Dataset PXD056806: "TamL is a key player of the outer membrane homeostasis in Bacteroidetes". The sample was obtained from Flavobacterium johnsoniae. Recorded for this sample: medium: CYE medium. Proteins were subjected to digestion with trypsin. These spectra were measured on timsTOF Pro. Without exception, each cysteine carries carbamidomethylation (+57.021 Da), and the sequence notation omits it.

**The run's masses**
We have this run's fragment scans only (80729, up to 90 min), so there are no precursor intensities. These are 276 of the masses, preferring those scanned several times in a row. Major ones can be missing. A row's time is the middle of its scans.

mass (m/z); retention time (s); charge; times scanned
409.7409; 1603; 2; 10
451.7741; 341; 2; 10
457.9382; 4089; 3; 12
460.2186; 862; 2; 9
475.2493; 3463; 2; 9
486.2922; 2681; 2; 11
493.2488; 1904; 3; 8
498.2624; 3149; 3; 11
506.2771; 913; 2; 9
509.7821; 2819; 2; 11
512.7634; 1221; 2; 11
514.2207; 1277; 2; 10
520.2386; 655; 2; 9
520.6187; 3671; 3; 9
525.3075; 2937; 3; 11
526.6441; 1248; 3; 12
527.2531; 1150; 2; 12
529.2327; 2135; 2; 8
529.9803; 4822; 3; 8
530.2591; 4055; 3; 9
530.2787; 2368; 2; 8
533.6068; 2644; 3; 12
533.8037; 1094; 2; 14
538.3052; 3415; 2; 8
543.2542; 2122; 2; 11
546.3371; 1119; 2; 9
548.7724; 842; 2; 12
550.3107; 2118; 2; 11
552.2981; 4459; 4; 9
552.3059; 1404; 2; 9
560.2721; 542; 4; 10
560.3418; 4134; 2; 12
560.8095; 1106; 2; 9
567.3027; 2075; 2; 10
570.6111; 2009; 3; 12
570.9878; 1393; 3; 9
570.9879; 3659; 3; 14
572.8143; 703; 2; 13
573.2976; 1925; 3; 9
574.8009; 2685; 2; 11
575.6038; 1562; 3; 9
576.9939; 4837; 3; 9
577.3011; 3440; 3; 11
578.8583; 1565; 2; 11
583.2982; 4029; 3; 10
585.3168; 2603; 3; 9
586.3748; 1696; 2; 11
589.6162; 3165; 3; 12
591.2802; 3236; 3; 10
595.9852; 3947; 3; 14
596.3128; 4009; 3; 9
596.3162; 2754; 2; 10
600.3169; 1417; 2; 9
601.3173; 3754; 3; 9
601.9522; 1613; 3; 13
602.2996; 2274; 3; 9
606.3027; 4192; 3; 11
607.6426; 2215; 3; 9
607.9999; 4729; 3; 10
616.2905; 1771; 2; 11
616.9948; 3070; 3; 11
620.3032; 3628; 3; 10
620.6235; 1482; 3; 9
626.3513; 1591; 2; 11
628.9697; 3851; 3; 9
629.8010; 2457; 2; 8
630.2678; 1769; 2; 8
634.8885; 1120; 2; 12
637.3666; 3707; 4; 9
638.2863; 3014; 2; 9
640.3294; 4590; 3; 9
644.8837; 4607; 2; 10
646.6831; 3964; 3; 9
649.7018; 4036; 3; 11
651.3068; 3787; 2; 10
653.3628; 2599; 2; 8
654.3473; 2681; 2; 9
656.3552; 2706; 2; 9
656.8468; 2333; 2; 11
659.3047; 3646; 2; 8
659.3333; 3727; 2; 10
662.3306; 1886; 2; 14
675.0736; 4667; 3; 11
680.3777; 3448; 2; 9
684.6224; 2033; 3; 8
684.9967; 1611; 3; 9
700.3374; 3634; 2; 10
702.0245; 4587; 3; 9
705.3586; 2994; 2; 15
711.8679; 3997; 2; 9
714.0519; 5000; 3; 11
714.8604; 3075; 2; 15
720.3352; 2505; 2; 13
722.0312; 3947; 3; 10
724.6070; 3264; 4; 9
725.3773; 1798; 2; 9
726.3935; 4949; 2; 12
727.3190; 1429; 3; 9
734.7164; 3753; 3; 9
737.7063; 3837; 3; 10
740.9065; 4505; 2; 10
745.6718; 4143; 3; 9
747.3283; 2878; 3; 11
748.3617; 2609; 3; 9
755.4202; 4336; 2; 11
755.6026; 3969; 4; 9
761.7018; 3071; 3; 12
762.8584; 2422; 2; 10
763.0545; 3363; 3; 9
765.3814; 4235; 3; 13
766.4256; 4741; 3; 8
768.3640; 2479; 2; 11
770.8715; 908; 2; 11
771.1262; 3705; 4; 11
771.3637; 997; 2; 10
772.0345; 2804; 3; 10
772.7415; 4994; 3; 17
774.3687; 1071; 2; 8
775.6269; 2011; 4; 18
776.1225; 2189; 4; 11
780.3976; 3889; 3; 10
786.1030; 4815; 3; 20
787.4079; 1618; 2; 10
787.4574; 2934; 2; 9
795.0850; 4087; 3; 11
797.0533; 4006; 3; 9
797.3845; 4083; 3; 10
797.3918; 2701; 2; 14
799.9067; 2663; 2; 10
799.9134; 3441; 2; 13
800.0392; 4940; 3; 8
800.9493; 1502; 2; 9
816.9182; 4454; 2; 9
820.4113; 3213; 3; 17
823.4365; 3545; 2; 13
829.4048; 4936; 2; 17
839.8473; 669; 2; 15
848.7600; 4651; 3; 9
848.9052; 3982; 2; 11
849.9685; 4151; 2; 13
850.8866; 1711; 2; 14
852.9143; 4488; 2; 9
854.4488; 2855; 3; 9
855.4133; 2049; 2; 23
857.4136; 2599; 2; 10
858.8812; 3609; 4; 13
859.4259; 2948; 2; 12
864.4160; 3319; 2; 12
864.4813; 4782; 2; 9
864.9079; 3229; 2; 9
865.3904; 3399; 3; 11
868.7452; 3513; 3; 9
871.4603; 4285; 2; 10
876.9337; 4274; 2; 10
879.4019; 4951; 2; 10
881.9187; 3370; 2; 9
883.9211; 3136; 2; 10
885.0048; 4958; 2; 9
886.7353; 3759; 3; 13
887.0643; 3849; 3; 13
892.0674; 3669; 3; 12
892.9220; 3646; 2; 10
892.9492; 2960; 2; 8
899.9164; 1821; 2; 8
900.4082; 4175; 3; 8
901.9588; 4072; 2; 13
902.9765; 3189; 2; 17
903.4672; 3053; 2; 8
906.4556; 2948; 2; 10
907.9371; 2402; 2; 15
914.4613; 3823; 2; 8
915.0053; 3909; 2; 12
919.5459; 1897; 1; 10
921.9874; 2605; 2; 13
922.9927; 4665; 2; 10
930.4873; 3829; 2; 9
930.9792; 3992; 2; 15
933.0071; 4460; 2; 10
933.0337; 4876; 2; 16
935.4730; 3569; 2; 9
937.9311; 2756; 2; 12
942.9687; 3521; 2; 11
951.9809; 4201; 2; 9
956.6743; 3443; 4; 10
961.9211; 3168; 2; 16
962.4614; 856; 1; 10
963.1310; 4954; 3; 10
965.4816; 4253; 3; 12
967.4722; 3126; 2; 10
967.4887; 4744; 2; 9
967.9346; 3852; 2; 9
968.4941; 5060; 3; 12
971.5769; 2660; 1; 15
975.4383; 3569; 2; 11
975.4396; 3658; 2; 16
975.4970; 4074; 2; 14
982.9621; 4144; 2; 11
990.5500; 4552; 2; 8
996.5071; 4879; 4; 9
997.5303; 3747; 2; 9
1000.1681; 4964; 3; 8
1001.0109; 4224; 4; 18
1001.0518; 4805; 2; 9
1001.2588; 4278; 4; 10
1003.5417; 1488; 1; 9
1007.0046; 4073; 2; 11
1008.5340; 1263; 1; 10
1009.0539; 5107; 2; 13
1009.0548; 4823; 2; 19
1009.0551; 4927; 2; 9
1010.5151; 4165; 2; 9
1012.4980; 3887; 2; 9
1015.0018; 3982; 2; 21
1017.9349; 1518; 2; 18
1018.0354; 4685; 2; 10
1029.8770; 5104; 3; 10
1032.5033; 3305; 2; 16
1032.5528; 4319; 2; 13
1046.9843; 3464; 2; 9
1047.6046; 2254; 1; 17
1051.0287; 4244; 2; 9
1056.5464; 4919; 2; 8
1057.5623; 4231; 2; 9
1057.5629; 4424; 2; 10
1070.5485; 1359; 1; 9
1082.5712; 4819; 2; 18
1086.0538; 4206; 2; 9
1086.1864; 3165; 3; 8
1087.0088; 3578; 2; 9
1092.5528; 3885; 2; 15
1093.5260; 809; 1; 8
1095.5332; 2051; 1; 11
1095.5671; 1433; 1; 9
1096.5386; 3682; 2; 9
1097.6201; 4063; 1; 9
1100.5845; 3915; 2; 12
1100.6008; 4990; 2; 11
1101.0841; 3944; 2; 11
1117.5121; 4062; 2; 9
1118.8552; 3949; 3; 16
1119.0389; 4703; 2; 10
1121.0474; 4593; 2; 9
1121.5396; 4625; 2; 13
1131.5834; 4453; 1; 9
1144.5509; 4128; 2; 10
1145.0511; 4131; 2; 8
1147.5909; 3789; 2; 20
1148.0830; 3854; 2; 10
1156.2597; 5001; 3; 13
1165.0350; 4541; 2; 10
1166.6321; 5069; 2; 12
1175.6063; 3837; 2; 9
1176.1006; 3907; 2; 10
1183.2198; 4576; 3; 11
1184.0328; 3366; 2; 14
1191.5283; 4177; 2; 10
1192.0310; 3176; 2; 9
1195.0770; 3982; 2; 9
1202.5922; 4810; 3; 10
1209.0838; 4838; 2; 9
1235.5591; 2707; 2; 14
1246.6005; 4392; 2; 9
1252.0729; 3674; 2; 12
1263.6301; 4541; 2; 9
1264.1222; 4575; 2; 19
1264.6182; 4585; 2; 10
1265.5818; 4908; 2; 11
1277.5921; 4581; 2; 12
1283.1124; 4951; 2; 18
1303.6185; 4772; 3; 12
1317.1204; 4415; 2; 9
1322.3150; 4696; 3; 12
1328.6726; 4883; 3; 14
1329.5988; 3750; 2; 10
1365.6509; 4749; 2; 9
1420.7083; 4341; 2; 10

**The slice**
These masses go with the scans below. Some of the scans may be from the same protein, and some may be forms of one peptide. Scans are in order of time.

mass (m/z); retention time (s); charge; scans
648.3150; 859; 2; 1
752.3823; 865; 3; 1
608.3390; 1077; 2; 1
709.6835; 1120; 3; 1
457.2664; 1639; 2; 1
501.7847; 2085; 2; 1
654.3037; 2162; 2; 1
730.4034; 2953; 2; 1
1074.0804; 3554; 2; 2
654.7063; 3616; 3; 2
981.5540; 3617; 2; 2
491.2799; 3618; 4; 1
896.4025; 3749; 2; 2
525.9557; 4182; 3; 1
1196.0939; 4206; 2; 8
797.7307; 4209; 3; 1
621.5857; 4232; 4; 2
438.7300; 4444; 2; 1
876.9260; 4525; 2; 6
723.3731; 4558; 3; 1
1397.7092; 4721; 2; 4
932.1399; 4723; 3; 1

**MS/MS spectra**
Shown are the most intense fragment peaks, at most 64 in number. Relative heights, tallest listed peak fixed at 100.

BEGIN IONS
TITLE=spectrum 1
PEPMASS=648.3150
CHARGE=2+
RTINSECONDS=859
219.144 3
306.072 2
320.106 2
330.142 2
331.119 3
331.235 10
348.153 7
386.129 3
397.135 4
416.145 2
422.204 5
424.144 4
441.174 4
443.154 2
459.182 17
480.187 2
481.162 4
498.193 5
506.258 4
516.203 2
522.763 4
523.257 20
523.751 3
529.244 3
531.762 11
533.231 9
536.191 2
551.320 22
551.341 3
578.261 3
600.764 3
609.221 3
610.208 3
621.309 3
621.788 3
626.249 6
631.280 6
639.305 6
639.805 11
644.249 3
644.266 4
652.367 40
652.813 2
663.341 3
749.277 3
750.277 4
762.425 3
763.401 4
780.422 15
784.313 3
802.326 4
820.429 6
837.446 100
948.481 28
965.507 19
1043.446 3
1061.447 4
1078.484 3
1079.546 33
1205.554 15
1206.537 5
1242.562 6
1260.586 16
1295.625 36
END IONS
ID: TDNQGQTGYLAK (firm)
Interpreted peaks: y3 (331.235), y5 (551.320), y6 (652.367), y7 (780.422), y8 (837.446), y9 (965.507), y10 (1079.546), b3 (331.119), b4 (459.182), b5 (516.203), b6 (644.266), b8 (802.326), b10 (1078.484), y7-H2O (762.425), y7-NH3 (763.401), y8-NH3 (820.429), y9-NH3 (948.481), y10-NH3^2+ (531.762), b4-H2O (441.174), b5-H2O (498.193), b6-H2O (626.249), b8-H2O (784.313), b10-NH3 (1061.447), parent-H2O^2+ (639.305), parent-NH3^2+ (639.805), parent (1295.625)

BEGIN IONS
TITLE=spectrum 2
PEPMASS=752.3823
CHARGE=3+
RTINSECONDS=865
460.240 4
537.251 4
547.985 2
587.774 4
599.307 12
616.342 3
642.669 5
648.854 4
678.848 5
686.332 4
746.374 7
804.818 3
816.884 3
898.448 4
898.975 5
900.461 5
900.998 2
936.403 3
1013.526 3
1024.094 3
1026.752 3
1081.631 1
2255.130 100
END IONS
ID: ETTKPESWNTPSGPKPENKK (good)
Interpreted peaks: y12^2+ (648.854), y16^2+ (898.448), b4 (460.240), b6 (686.332), b9^2+ (537.251), b10^2+ (587.774), parent-H2O^3+ (746.374), parent (2255.130)

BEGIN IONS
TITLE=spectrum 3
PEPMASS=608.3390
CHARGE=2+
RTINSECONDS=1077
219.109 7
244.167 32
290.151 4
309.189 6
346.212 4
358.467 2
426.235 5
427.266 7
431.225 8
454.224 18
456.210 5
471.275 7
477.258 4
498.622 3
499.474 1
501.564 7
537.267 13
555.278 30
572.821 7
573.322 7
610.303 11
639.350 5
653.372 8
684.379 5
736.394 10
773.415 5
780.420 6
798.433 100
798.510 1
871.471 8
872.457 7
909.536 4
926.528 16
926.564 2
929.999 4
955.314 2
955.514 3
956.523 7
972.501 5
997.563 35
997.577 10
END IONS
ID: AFAKPQEVTPK (firm)
Interpreted peaks: y2 (244.167), y5 (573.322), y7 (798.433), y8 (926.528), y9 (997.563), y10^2+ (572.821), b2 (219.109), b3 (290.151), b8 (871.471), b9 (972.501), y7-H2O (780.420), int PQEVT (555.278)

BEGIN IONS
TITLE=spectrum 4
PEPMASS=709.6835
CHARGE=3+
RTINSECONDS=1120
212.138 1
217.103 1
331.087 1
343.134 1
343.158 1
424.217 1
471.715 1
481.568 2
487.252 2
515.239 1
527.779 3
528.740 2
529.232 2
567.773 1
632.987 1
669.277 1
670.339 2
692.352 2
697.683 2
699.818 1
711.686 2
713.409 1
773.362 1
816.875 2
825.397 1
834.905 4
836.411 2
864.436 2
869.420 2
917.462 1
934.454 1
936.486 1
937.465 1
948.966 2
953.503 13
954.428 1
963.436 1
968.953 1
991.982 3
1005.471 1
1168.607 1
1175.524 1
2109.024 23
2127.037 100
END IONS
ID: ETTKPESWNTPSGPKPENK (good)
Interpreted peaks: y4 (487.252), y9 (953.503), y10^2+ (527.779), y11 (1168.607), y17^2+ (948.966), y17^3+ (632.987), b7 (773.362), b16^2+ (869.420), y9-NH3 (936.486), y15-H2O^2+ (825.397), b8-NH3^2+ (471.715), b9-NH3^2+ (528.740), b13-NH3^2+ (699.818), parent (2127.037)

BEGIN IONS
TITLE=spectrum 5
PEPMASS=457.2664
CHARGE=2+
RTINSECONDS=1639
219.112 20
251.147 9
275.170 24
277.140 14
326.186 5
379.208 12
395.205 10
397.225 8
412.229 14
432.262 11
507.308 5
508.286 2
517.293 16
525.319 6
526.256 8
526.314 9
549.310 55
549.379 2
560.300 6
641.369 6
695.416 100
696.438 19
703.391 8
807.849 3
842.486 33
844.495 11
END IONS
ID: AFGILHQK (firm)
Interpreted peaks: y2 (275.170), y3 (412.229), y4 (525.319), y6 (695.416), y7 (842.486), b2 (219.112), y3-NH3 (395.205), y4-NH3 (508.286), int LHQ (379.208)

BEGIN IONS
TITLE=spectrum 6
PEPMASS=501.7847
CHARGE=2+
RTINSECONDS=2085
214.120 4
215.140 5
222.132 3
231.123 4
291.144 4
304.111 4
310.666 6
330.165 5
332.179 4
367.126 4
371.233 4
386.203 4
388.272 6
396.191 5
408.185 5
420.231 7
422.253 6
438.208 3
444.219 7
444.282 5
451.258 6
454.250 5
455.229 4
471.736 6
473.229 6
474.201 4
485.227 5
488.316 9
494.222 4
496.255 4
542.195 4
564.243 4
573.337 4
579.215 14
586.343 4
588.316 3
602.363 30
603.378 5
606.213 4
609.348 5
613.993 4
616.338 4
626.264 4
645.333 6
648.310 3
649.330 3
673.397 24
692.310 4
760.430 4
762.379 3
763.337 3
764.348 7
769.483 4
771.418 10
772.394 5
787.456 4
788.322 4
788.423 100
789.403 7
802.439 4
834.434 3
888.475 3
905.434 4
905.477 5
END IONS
ID: TLDANTVIR (firm)
Interpreted peaks: y4 (488.316), y5 (602.363), y6 (673.397), y7 (788.423), y8^2+ (451.258), b2 (215.140), b3 (330.165), y7-NH3^2+ (386.203)

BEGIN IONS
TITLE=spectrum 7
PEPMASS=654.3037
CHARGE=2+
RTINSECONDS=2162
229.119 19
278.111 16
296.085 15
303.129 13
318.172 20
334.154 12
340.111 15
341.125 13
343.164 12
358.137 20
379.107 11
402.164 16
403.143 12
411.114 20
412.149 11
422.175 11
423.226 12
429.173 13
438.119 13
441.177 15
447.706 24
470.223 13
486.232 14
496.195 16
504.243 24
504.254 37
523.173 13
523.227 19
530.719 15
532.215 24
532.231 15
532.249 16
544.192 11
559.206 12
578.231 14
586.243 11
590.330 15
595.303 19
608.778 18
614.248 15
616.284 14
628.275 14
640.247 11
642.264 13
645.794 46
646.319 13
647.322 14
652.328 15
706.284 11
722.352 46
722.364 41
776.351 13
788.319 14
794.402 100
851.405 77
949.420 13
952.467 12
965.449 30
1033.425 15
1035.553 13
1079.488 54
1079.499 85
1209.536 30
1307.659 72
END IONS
ID: VENNEAFWGNK (firm)
Interpreted peaks: y3 (318.172), y4 (504.254), y6 (722.364), y7 (851.405), y8 (965.449), y9 (1079.488), b2 (229.119), b3 (343.164), b5 (586.243), b6-NH3 (640.247), parent-NH3^2+ (645.794), int ENN (358.137), int NNEA (429.173)

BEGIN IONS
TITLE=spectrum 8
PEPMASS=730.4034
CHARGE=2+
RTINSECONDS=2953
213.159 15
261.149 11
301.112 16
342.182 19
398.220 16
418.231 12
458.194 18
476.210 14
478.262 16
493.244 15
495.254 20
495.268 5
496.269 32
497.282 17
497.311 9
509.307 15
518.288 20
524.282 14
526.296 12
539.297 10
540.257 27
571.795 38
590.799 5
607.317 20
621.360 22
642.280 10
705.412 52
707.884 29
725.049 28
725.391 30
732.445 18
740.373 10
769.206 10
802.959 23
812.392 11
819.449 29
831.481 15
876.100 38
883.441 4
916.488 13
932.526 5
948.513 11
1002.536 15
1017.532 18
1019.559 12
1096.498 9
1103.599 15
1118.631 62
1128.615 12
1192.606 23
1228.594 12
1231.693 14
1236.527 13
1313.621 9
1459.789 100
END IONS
ID: NNIVSLNPLPHNK (firm)
Interpreted peaks: y3 (398.220), y4 (495.268), y6 (705.412), y7 (819.449), y8 (932.526), y9 (1019.559), y10 (1118.631), y11 (1231.693), b3 (342.182), y9-NH3 (1002.536), b9-NH3 (948.513)

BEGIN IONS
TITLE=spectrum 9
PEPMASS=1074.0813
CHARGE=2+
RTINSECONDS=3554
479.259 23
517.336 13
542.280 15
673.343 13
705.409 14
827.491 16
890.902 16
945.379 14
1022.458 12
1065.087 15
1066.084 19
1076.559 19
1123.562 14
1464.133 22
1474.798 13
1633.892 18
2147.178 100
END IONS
ID: LAASATGTPSGNITISSTGIVTK (tentative)
Interpreted peaks: y5 (517.336), y7 (705.409), y15 (1474.798), b8 (673.343), b13-H2O (1123.562), parent-H2O^2+ (1065.087)

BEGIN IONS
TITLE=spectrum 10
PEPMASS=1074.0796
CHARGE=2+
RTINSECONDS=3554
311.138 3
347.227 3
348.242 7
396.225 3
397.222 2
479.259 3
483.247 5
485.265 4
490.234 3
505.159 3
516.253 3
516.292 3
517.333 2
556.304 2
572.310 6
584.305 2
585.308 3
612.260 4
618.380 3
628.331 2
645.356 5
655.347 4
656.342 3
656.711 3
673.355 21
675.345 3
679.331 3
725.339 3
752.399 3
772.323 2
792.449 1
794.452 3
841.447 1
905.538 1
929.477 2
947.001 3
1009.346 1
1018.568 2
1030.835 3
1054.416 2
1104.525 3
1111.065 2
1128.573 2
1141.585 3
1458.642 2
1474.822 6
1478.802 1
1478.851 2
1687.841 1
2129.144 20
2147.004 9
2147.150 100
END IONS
ID: LAASATGTPSGNITISSTGIVTK (good)
Interpreted peaks: y3 (347.227), y5 (517.333), y6 (618.380), y8 (792.449), y9 (905.538), y15 (1474.822), b7 (572.310), b8 (673.355), b13 (1141.585), b19 (1687.841), b5-H2O (396.225), b8-H2O (655.347), b9-H2O (752.399), a8 (645.356), parent (2147.150)

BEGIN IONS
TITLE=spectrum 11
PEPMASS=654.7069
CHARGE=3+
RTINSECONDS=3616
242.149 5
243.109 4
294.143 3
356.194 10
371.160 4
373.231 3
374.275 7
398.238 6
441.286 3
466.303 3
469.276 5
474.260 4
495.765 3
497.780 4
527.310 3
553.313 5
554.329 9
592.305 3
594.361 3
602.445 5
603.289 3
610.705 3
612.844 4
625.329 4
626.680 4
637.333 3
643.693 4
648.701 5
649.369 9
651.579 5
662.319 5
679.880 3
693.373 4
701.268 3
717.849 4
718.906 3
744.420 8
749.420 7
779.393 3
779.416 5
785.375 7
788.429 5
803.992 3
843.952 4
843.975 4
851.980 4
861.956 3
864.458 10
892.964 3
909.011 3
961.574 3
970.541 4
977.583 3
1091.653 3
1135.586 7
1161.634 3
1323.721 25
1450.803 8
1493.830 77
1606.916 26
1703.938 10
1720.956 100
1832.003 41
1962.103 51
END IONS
ID: LQNLGITDIHLGTPDKVK (firm)
Interpreted peaks: y3 (374.275), y7 (744.420), y9^2+ (497.780), y10^2+ (554.329), y12 (1323.721), y13^2+ (718.906), y14 (1493.830), y15 (1606.916), y16 (1720.956), b2 (242.149), b3 (356.194), b4 (469.276), y16-NH3 (1703.938), y16-H2O^2+ (851.980), y17-NH3 (1832.003), b13-H2O^2+ (679.880), parent-H2O^3+ (648.701), parent (1962.103), int QN (243.109), int NLGI (398.238)

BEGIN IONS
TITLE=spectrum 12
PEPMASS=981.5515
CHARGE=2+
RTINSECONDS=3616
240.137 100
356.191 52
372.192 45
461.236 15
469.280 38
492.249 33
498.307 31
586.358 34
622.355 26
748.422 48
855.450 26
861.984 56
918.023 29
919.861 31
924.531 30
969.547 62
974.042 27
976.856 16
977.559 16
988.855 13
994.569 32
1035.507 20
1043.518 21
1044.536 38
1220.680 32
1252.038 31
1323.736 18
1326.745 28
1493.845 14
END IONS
The same neutral mass as scan 11, at another charge and at about the same time. Recurring here: scan 11's b3, b4, y12 and y14.
ID: LQNLGITDIHLGTPDKVK (good)
Interpreted peaks: y5 (586.358), y9 (994.569), y12 (1323.736), y14 (1493.845), b3 (356.191), b4 (469.280), b8 (855.450), y9-NH3 (977.559), b6-NH3 (622.355)

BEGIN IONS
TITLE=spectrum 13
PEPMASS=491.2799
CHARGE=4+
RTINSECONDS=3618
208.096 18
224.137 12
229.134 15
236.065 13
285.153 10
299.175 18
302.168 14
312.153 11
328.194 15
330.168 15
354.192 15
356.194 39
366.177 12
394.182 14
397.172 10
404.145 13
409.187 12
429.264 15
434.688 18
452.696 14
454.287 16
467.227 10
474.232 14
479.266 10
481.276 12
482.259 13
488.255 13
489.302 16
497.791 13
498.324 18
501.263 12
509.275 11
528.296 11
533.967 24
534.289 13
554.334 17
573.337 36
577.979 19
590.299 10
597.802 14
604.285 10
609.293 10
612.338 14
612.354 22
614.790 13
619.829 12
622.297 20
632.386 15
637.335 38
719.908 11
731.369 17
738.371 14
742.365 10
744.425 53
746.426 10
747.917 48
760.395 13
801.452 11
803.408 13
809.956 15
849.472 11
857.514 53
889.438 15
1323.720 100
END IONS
The same neutral mass as scan 11, in a different charge state and at about the same time. Recurring here: that scan's b3, y7, y9^2+, y10^2+ and y12.
ID: LQNLGITDIHLGTPDKVK (good)
Interpreted peaks: y4 (489.302), y7 (744.425), y8 (857.514), y8^2+ (429.264), y9^2+ (497.791), y10^2+ (554.334), y12 (1323.720), b3 (356.194), b2-H2O (224.137), b5-NH3 (509.275), a3 (328.194), int ITD (330.168), int DIH (366.177), int TDIH (467.227), int DIHL (479.266)

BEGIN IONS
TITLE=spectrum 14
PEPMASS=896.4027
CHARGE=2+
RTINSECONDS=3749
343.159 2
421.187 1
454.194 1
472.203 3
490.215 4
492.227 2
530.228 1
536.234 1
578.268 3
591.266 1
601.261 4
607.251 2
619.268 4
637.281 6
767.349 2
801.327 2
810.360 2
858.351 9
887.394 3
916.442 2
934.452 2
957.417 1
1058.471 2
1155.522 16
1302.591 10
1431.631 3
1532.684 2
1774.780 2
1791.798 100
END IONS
ID: unassigned

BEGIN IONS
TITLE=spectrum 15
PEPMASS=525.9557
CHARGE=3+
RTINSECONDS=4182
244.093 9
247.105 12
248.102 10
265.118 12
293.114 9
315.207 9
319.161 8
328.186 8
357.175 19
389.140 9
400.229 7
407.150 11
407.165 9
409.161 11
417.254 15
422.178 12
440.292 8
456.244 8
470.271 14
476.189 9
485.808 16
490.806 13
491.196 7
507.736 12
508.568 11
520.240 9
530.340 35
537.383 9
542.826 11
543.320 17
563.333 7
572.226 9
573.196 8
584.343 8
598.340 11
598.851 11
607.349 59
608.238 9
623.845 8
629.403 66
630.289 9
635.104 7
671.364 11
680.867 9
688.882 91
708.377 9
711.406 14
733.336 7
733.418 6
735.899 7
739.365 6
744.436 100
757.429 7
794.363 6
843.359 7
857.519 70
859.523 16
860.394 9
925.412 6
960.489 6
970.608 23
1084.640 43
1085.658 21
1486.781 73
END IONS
ID: AQYENLLDVLNKR (firm)
Interpreted peaks: y3 (417.254), y4 (530.340), y5 (629.403), y5^2+ (315.207), y6 (744.436), y7 (857.519), y8 (970.608), y8^2+ (485.808), y9 (1084.640), y9^2+ (542.826), y10^2+ (607.349), y11^2+ (688.882), y3-NH3 (400.229), y10-H2O^2+ (598.340), y12-H2O (1486.781), int EN (244.093), int YE-CO (265.118), int YE (293.114), int LDV (328.186), int ENL (357.175), int NLLD (456.244), int YENL (520.240)

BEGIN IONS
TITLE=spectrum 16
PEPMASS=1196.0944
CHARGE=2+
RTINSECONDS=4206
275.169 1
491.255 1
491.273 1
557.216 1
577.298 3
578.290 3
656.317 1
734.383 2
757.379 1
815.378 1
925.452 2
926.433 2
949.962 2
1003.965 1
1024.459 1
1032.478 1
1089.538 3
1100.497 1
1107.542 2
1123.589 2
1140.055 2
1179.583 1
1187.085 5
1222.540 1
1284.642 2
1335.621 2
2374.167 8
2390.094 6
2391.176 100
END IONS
ID: ITIGSNGNWIIDGTDTGVSASGQK (good)
Interpreted peaks: y2 (275.169), y6 (577.298), y13 (1222.540), y14 (1335.621), y20^2+ (1003.965), y21^2+ (1032.478), b8 (757.379), b12 (1284.642), b9-H2O (925.452), b9-NH3 (926.433), parent-H2O^2+ (1187.085)

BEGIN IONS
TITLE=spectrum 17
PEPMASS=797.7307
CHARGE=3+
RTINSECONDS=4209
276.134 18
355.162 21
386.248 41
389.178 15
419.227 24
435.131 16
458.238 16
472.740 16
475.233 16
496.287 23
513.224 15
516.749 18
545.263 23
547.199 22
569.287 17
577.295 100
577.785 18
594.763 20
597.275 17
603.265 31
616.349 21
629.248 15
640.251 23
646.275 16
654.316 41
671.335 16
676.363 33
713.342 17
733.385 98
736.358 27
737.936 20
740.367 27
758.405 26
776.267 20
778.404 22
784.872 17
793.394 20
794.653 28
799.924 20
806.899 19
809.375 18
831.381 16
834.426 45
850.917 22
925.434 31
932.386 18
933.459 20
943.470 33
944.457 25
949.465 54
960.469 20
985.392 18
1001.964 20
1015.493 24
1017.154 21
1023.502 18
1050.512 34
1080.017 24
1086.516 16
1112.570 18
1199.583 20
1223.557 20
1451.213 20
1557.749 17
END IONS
ID: ITIGSNGNWIIDGTDTGVSASGQK (good)
Interpreted peaks: y4 (419.227), y6 (577.295), y7 (676.363), y8 (733.385), y9 (834.426), y10 (949.465), y10^2+ (475.233), y11 (1050.512), y19^2+ (960.469), b9 (943.470), b15 (1557.749), y11-H2O^2+ (516.749), y12-H2O^2+ (545.263), y13-NH3^2+ (603.265), y22-H2O^2+ (1080.017), b6-NH3 (569.287), b8-NH3 (740.367), b9-H2O (925.434)

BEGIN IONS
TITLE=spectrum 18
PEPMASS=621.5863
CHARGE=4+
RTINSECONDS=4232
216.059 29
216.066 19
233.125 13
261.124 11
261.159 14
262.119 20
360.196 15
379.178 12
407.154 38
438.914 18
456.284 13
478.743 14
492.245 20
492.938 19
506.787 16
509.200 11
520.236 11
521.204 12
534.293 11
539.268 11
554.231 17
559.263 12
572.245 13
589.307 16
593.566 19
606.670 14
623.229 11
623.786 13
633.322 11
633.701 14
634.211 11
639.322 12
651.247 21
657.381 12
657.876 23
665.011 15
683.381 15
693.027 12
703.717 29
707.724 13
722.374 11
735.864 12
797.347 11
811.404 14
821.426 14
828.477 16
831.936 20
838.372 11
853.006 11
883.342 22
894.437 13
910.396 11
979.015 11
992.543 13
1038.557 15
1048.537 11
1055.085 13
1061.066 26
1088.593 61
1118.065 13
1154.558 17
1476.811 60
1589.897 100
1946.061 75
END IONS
ID: LFNYENILYPKPYPVVKEEK (good)
Interpreted peaks: y7 (828.477), y9 (1088.593), y11^2+ (657.381), y12 (1476.811), y12^3+ (492.938), y13 (1589.897), y16 (1946.061), y17^2+ (1055.085), y17^3+ (703.717), b2 (261.159), b7 (894.437), int NYE (407.154), int VVKE (456.284)

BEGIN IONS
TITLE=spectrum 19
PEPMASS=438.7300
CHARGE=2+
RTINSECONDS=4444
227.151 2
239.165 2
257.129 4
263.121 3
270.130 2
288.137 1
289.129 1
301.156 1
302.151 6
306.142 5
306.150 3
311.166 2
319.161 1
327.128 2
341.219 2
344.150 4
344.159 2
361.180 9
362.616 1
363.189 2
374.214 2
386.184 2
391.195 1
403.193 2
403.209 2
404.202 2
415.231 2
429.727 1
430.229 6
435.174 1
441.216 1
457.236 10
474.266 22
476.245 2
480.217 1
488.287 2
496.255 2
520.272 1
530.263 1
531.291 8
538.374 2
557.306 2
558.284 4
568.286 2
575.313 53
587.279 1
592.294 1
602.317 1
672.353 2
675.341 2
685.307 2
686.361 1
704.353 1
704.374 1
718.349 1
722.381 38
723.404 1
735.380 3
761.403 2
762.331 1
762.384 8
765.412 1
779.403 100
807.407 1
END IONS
ID: PGFTLGER (firm)
Interpreted peaks: y3 (361.180), y4 (474.266), y5 (575.313), y6 (722.381), y7 (779.403), b3 (302.151), b4 (403.193), y3-NH3 (344.159), y4-NH3 (457.236), y5-H2O (557.306), y5-NH3 (558.284), y6-H2O (704.374), parent-H2O^2+ (429.727), int GFT (306.142)

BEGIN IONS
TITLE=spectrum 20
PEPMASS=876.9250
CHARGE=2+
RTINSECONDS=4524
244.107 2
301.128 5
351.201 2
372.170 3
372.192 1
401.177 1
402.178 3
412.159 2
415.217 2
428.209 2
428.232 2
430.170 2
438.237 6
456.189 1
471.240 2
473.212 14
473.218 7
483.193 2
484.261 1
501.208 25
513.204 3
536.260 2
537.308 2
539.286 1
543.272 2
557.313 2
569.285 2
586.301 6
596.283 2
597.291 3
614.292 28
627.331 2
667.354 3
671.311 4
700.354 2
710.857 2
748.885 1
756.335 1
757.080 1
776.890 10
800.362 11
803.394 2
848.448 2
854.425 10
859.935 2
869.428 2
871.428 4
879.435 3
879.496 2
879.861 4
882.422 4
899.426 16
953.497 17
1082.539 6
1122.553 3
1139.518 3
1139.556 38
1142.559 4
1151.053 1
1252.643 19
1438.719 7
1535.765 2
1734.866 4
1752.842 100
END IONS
ID: AEGGWLGEVSTEVSGFK (firm)
Interpreted peaks: y3 (351.201), y4 (438.237), y5 (537.308), y8 (854.425), y9 (953.497), y10 (1082.539), y11 (1139.556), y12 (1252.643), y13 (1438.719), y15^2+ (776.890), b5 (501.208), b6 (614.292), b7 (671.311), b8 (800.362), b9 (899.426), y13-H2O^2+ (710.857), y15-NH3 (1535.765), b5-H2O (483.193), b6-H2O (596.283), a5 (473.212), a6 (586.301), a9 (871.428), parent (1752.842), int GW (244.107), int GGW (301.128), int EGGW (430.170)

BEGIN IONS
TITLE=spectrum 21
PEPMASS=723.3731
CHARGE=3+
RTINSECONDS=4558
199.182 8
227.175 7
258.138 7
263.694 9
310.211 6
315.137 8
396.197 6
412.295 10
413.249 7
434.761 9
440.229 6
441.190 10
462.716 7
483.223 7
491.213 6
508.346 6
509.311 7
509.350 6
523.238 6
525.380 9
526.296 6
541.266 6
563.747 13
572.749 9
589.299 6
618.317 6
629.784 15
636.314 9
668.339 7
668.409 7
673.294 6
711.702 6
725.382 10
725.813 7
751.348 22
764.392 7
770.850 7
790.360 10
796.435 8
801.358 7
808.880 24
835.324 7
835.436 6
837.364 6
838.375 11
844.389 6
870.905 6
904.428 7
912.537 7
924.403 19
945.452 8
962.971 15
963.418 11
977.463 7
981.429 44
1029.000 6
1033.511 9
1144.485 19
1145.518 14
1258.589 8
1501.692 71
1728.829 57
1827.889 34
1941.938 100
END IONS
ID: LLNVLNPFLYGSSSYHSEK (good)
Interpreted peaks: y7 (837.364), y8 (924.403), y9 (981.429), y9^2+ (491.213), y10 (1144.485), y10^2+ (572.749), y13 (1501.692), y13^2+ (751.348), y15 (1728.829), y16 (1827.889), y17 (1941.938), b2 (227.175), y4-NH3 (483.223), y9-H2O (963.418), y10-H2O^2+ (563.747), a2 (199.182)

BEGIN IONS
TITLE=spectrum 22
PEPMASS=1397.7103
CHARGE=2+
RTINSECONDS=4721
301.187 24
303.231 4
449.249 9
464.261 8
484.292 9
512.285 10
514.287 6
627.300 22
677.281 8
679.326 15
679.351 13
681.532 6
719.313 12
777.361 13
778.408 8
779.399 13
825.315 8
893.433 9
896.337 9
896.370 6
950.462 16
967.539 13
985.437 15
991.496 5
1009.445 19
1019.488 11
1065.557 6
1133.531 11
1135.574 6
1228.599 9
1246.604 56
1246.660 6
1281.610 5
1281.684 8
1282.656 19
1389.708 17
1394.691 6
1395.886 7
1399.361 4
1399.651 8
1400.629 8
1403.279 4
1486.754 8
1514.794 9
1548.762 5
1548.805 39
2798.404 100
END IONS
ID: VNNALDYQTNIPGIFAIGDVNTYPGK (good)
Interpreted peaks: y3 (301.187), y6 (679.351), y7 (778.408), y8 (893.433), y9 (950.462), y15 (1548.805), b5 (512.285), b6 (627.300), b9 (1019.488), b10 (1133.531), b11 (1246.604), y24-NH3^2+ (1282.656), b11-H2O (1228.599)

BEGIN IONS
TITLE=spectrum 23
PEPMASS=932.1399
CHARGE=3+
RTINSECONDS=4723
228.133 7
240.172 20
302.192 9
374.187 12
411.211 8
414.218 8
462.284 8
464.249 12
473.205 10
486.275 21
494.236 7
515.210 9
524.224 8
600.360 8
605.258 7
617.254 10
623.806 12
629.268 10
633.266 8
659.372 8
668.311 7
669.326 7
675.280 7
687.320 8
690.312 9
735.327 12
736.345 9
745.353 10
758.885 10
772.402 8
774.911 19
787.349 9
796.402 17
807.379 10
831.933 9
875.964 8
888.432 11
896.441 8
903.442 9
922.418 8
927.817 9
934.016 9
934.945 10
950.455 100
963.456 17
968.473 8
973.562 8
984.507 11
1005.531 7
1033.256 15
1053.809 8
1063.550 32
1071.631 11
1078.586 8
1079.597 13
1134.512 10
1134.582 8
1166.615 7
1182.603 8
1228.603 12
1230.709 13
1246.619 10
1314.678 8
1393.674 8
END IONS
ID: VNNALDYQTNIPGIFAIGDVNTYPGK (tentative)
Interpreted peaks: y4 (464.249), y9 (950.455), y10 (1063.550), y11 (1134.582), y15^2+ (774.911), b11 (1246.619), b11-H2O (1228.603), int PGIFA (486.275)

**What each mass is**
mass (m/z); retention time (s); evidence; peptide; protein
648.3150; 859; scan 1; TDNQGQTGYLAK; PKD domain containing protein (A5FIR6)
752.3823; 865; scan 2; ETTKPESWNTPSGPKPENKK; TM2 domain-containing membrane protein YozV (A0A1M5R6N3)
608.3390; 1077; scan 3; AFAKPQEVTPK; Glycosyltransferase, catalytic subunit of cellulose synthase and poly-beta-1,6-N-acetylglucosamine synthase (A0A1M7DM90)
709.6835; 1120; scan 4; ETTKPESWNTPSGPKPENK; TM2 domain-containing membrane protein YozV (A0A1M5R6N3)
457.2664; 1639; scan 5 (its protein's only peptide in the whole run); AFGILHQK; Protein involved in gliding motility RemC (A0A1M5KSX6) (rests on one peptide)
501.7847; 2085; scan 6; TLDANTVIR; PKD domain containing protein (A5FCL5)
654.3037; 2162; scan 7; VENNEAFWGNK; Glycosyltransferase, catalytic subunit of cellulose synthase and poly-beta-1,6-N-acetylglucosamine synthase (A0A1M7DM90)
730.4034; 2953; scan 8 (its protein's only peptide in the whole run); NNIVSLNPLPHNK; SGNH/GDSL hydrolase family protein (A5FN89) (rests on one peptide)
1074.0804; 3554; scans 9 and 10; LAASATGTPSGNITISSTGIVTK; PKD domain containing protein (A5FCL5)
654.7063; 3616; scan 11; LQNLGITDIHLGTPDKVK; 3-deoxy-D-manno-octulosonate 8-phosphate phosphatase (KDO 8-P phosphatase) (A0A1M5SK92)
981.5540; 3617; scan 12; LQNLGITDIHLGTPDKVK; 3-deoxy-D-manno-octulosonate 8-phosphate phosphatase (KDO 8-P phosphatase) (A0A1M5SK92)
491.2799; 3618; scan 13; LQNLGITDIHLGTPDKVK; 3-deoxy-D-manno-octulosonate 8-phosphate phosphatase (KDO 8-P phosphatase) (A0A1M5SK92)
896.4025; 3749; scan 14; unknown; -
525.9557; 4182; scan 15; AQYENLLDVLNKR; PKD domain containing protein (A5FIR6)
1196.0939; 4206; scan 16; ITIGSNGNWIIDGTDTGVSASGQK; PKD domain containing protein (A5FIR6)
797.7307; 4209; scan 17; ITIGSNGNWIIDGTDTGVSASGQK; PKD domain containing protein (A5FIR6)
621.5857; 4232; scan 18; LFNYENILYPKPYPVVKEEK; Uncharacterized protein (A0A1M5QL58)
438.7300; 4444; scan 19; PGFTLGER; Fjoh_1507
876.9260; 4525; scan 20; AEGGWLGEVSTEVSGFK; PKD domain containing protein (A5FIR6)
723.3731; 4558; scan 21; LLNVLNPFLYGSSSYHSEK; Uncharacterized protein (A0A1M5QL58)
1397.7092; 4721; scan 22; VNNALDYQTNIPGIFAIGDVNTYPGK; Fjoh_1507
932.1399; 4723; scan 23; VNNALDYQTNIPGIFAIGDVNTYPGK (uncertain); Fjoh_1507, if the peptide is right

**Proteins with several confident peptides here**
- Scans 1, 15, 16, 17 and 20: 4 peptides of PKD domain containing protein (Fjoh_1873, A5FIR6). These scans cover residues 37-49, 113-136, 398-409 and 498-514 of its 519 residues.
- Scans 2 and 4: 2 peptides of TM2 domain-containing membrane protein YozV (SAMN05444388_10828, A0A1M5R6N3). These scans cover residues 2-21 of its 92 residues.
- Scans 3 and 7: 2 peptides of Glycosyltransferase, catalytic subunit of cellulose synthase and poly-beta-1,6-N-acetylglucosamine synthase (SAMN05444388_103204, A0A1M7DM90). These scans cover residues 28-38 and 102-112 of its 368 residues.
- Scans 6 and 10: 2 peptides of PKD domain containing protein (Fjoh_4051, A5FCL5). These scans cover residues 76-84 and 533-555 of its 2262 residues. Scan 9 may belong here too.
- Scans 18 and 21: 2 peptides of Uncharacterized protein (SAMN05444388_10779, A0A1M5QL58). These scans cover residues 129-167 of its 391 residues.
- Scans 19 and 22: 2 peptides of Ferredoxin--NADP reductase (Fjoh_1507, A5FJT9). These scans cover residues 78-85 and 268-293 of its 350 residues. Scan 23 may belong here too.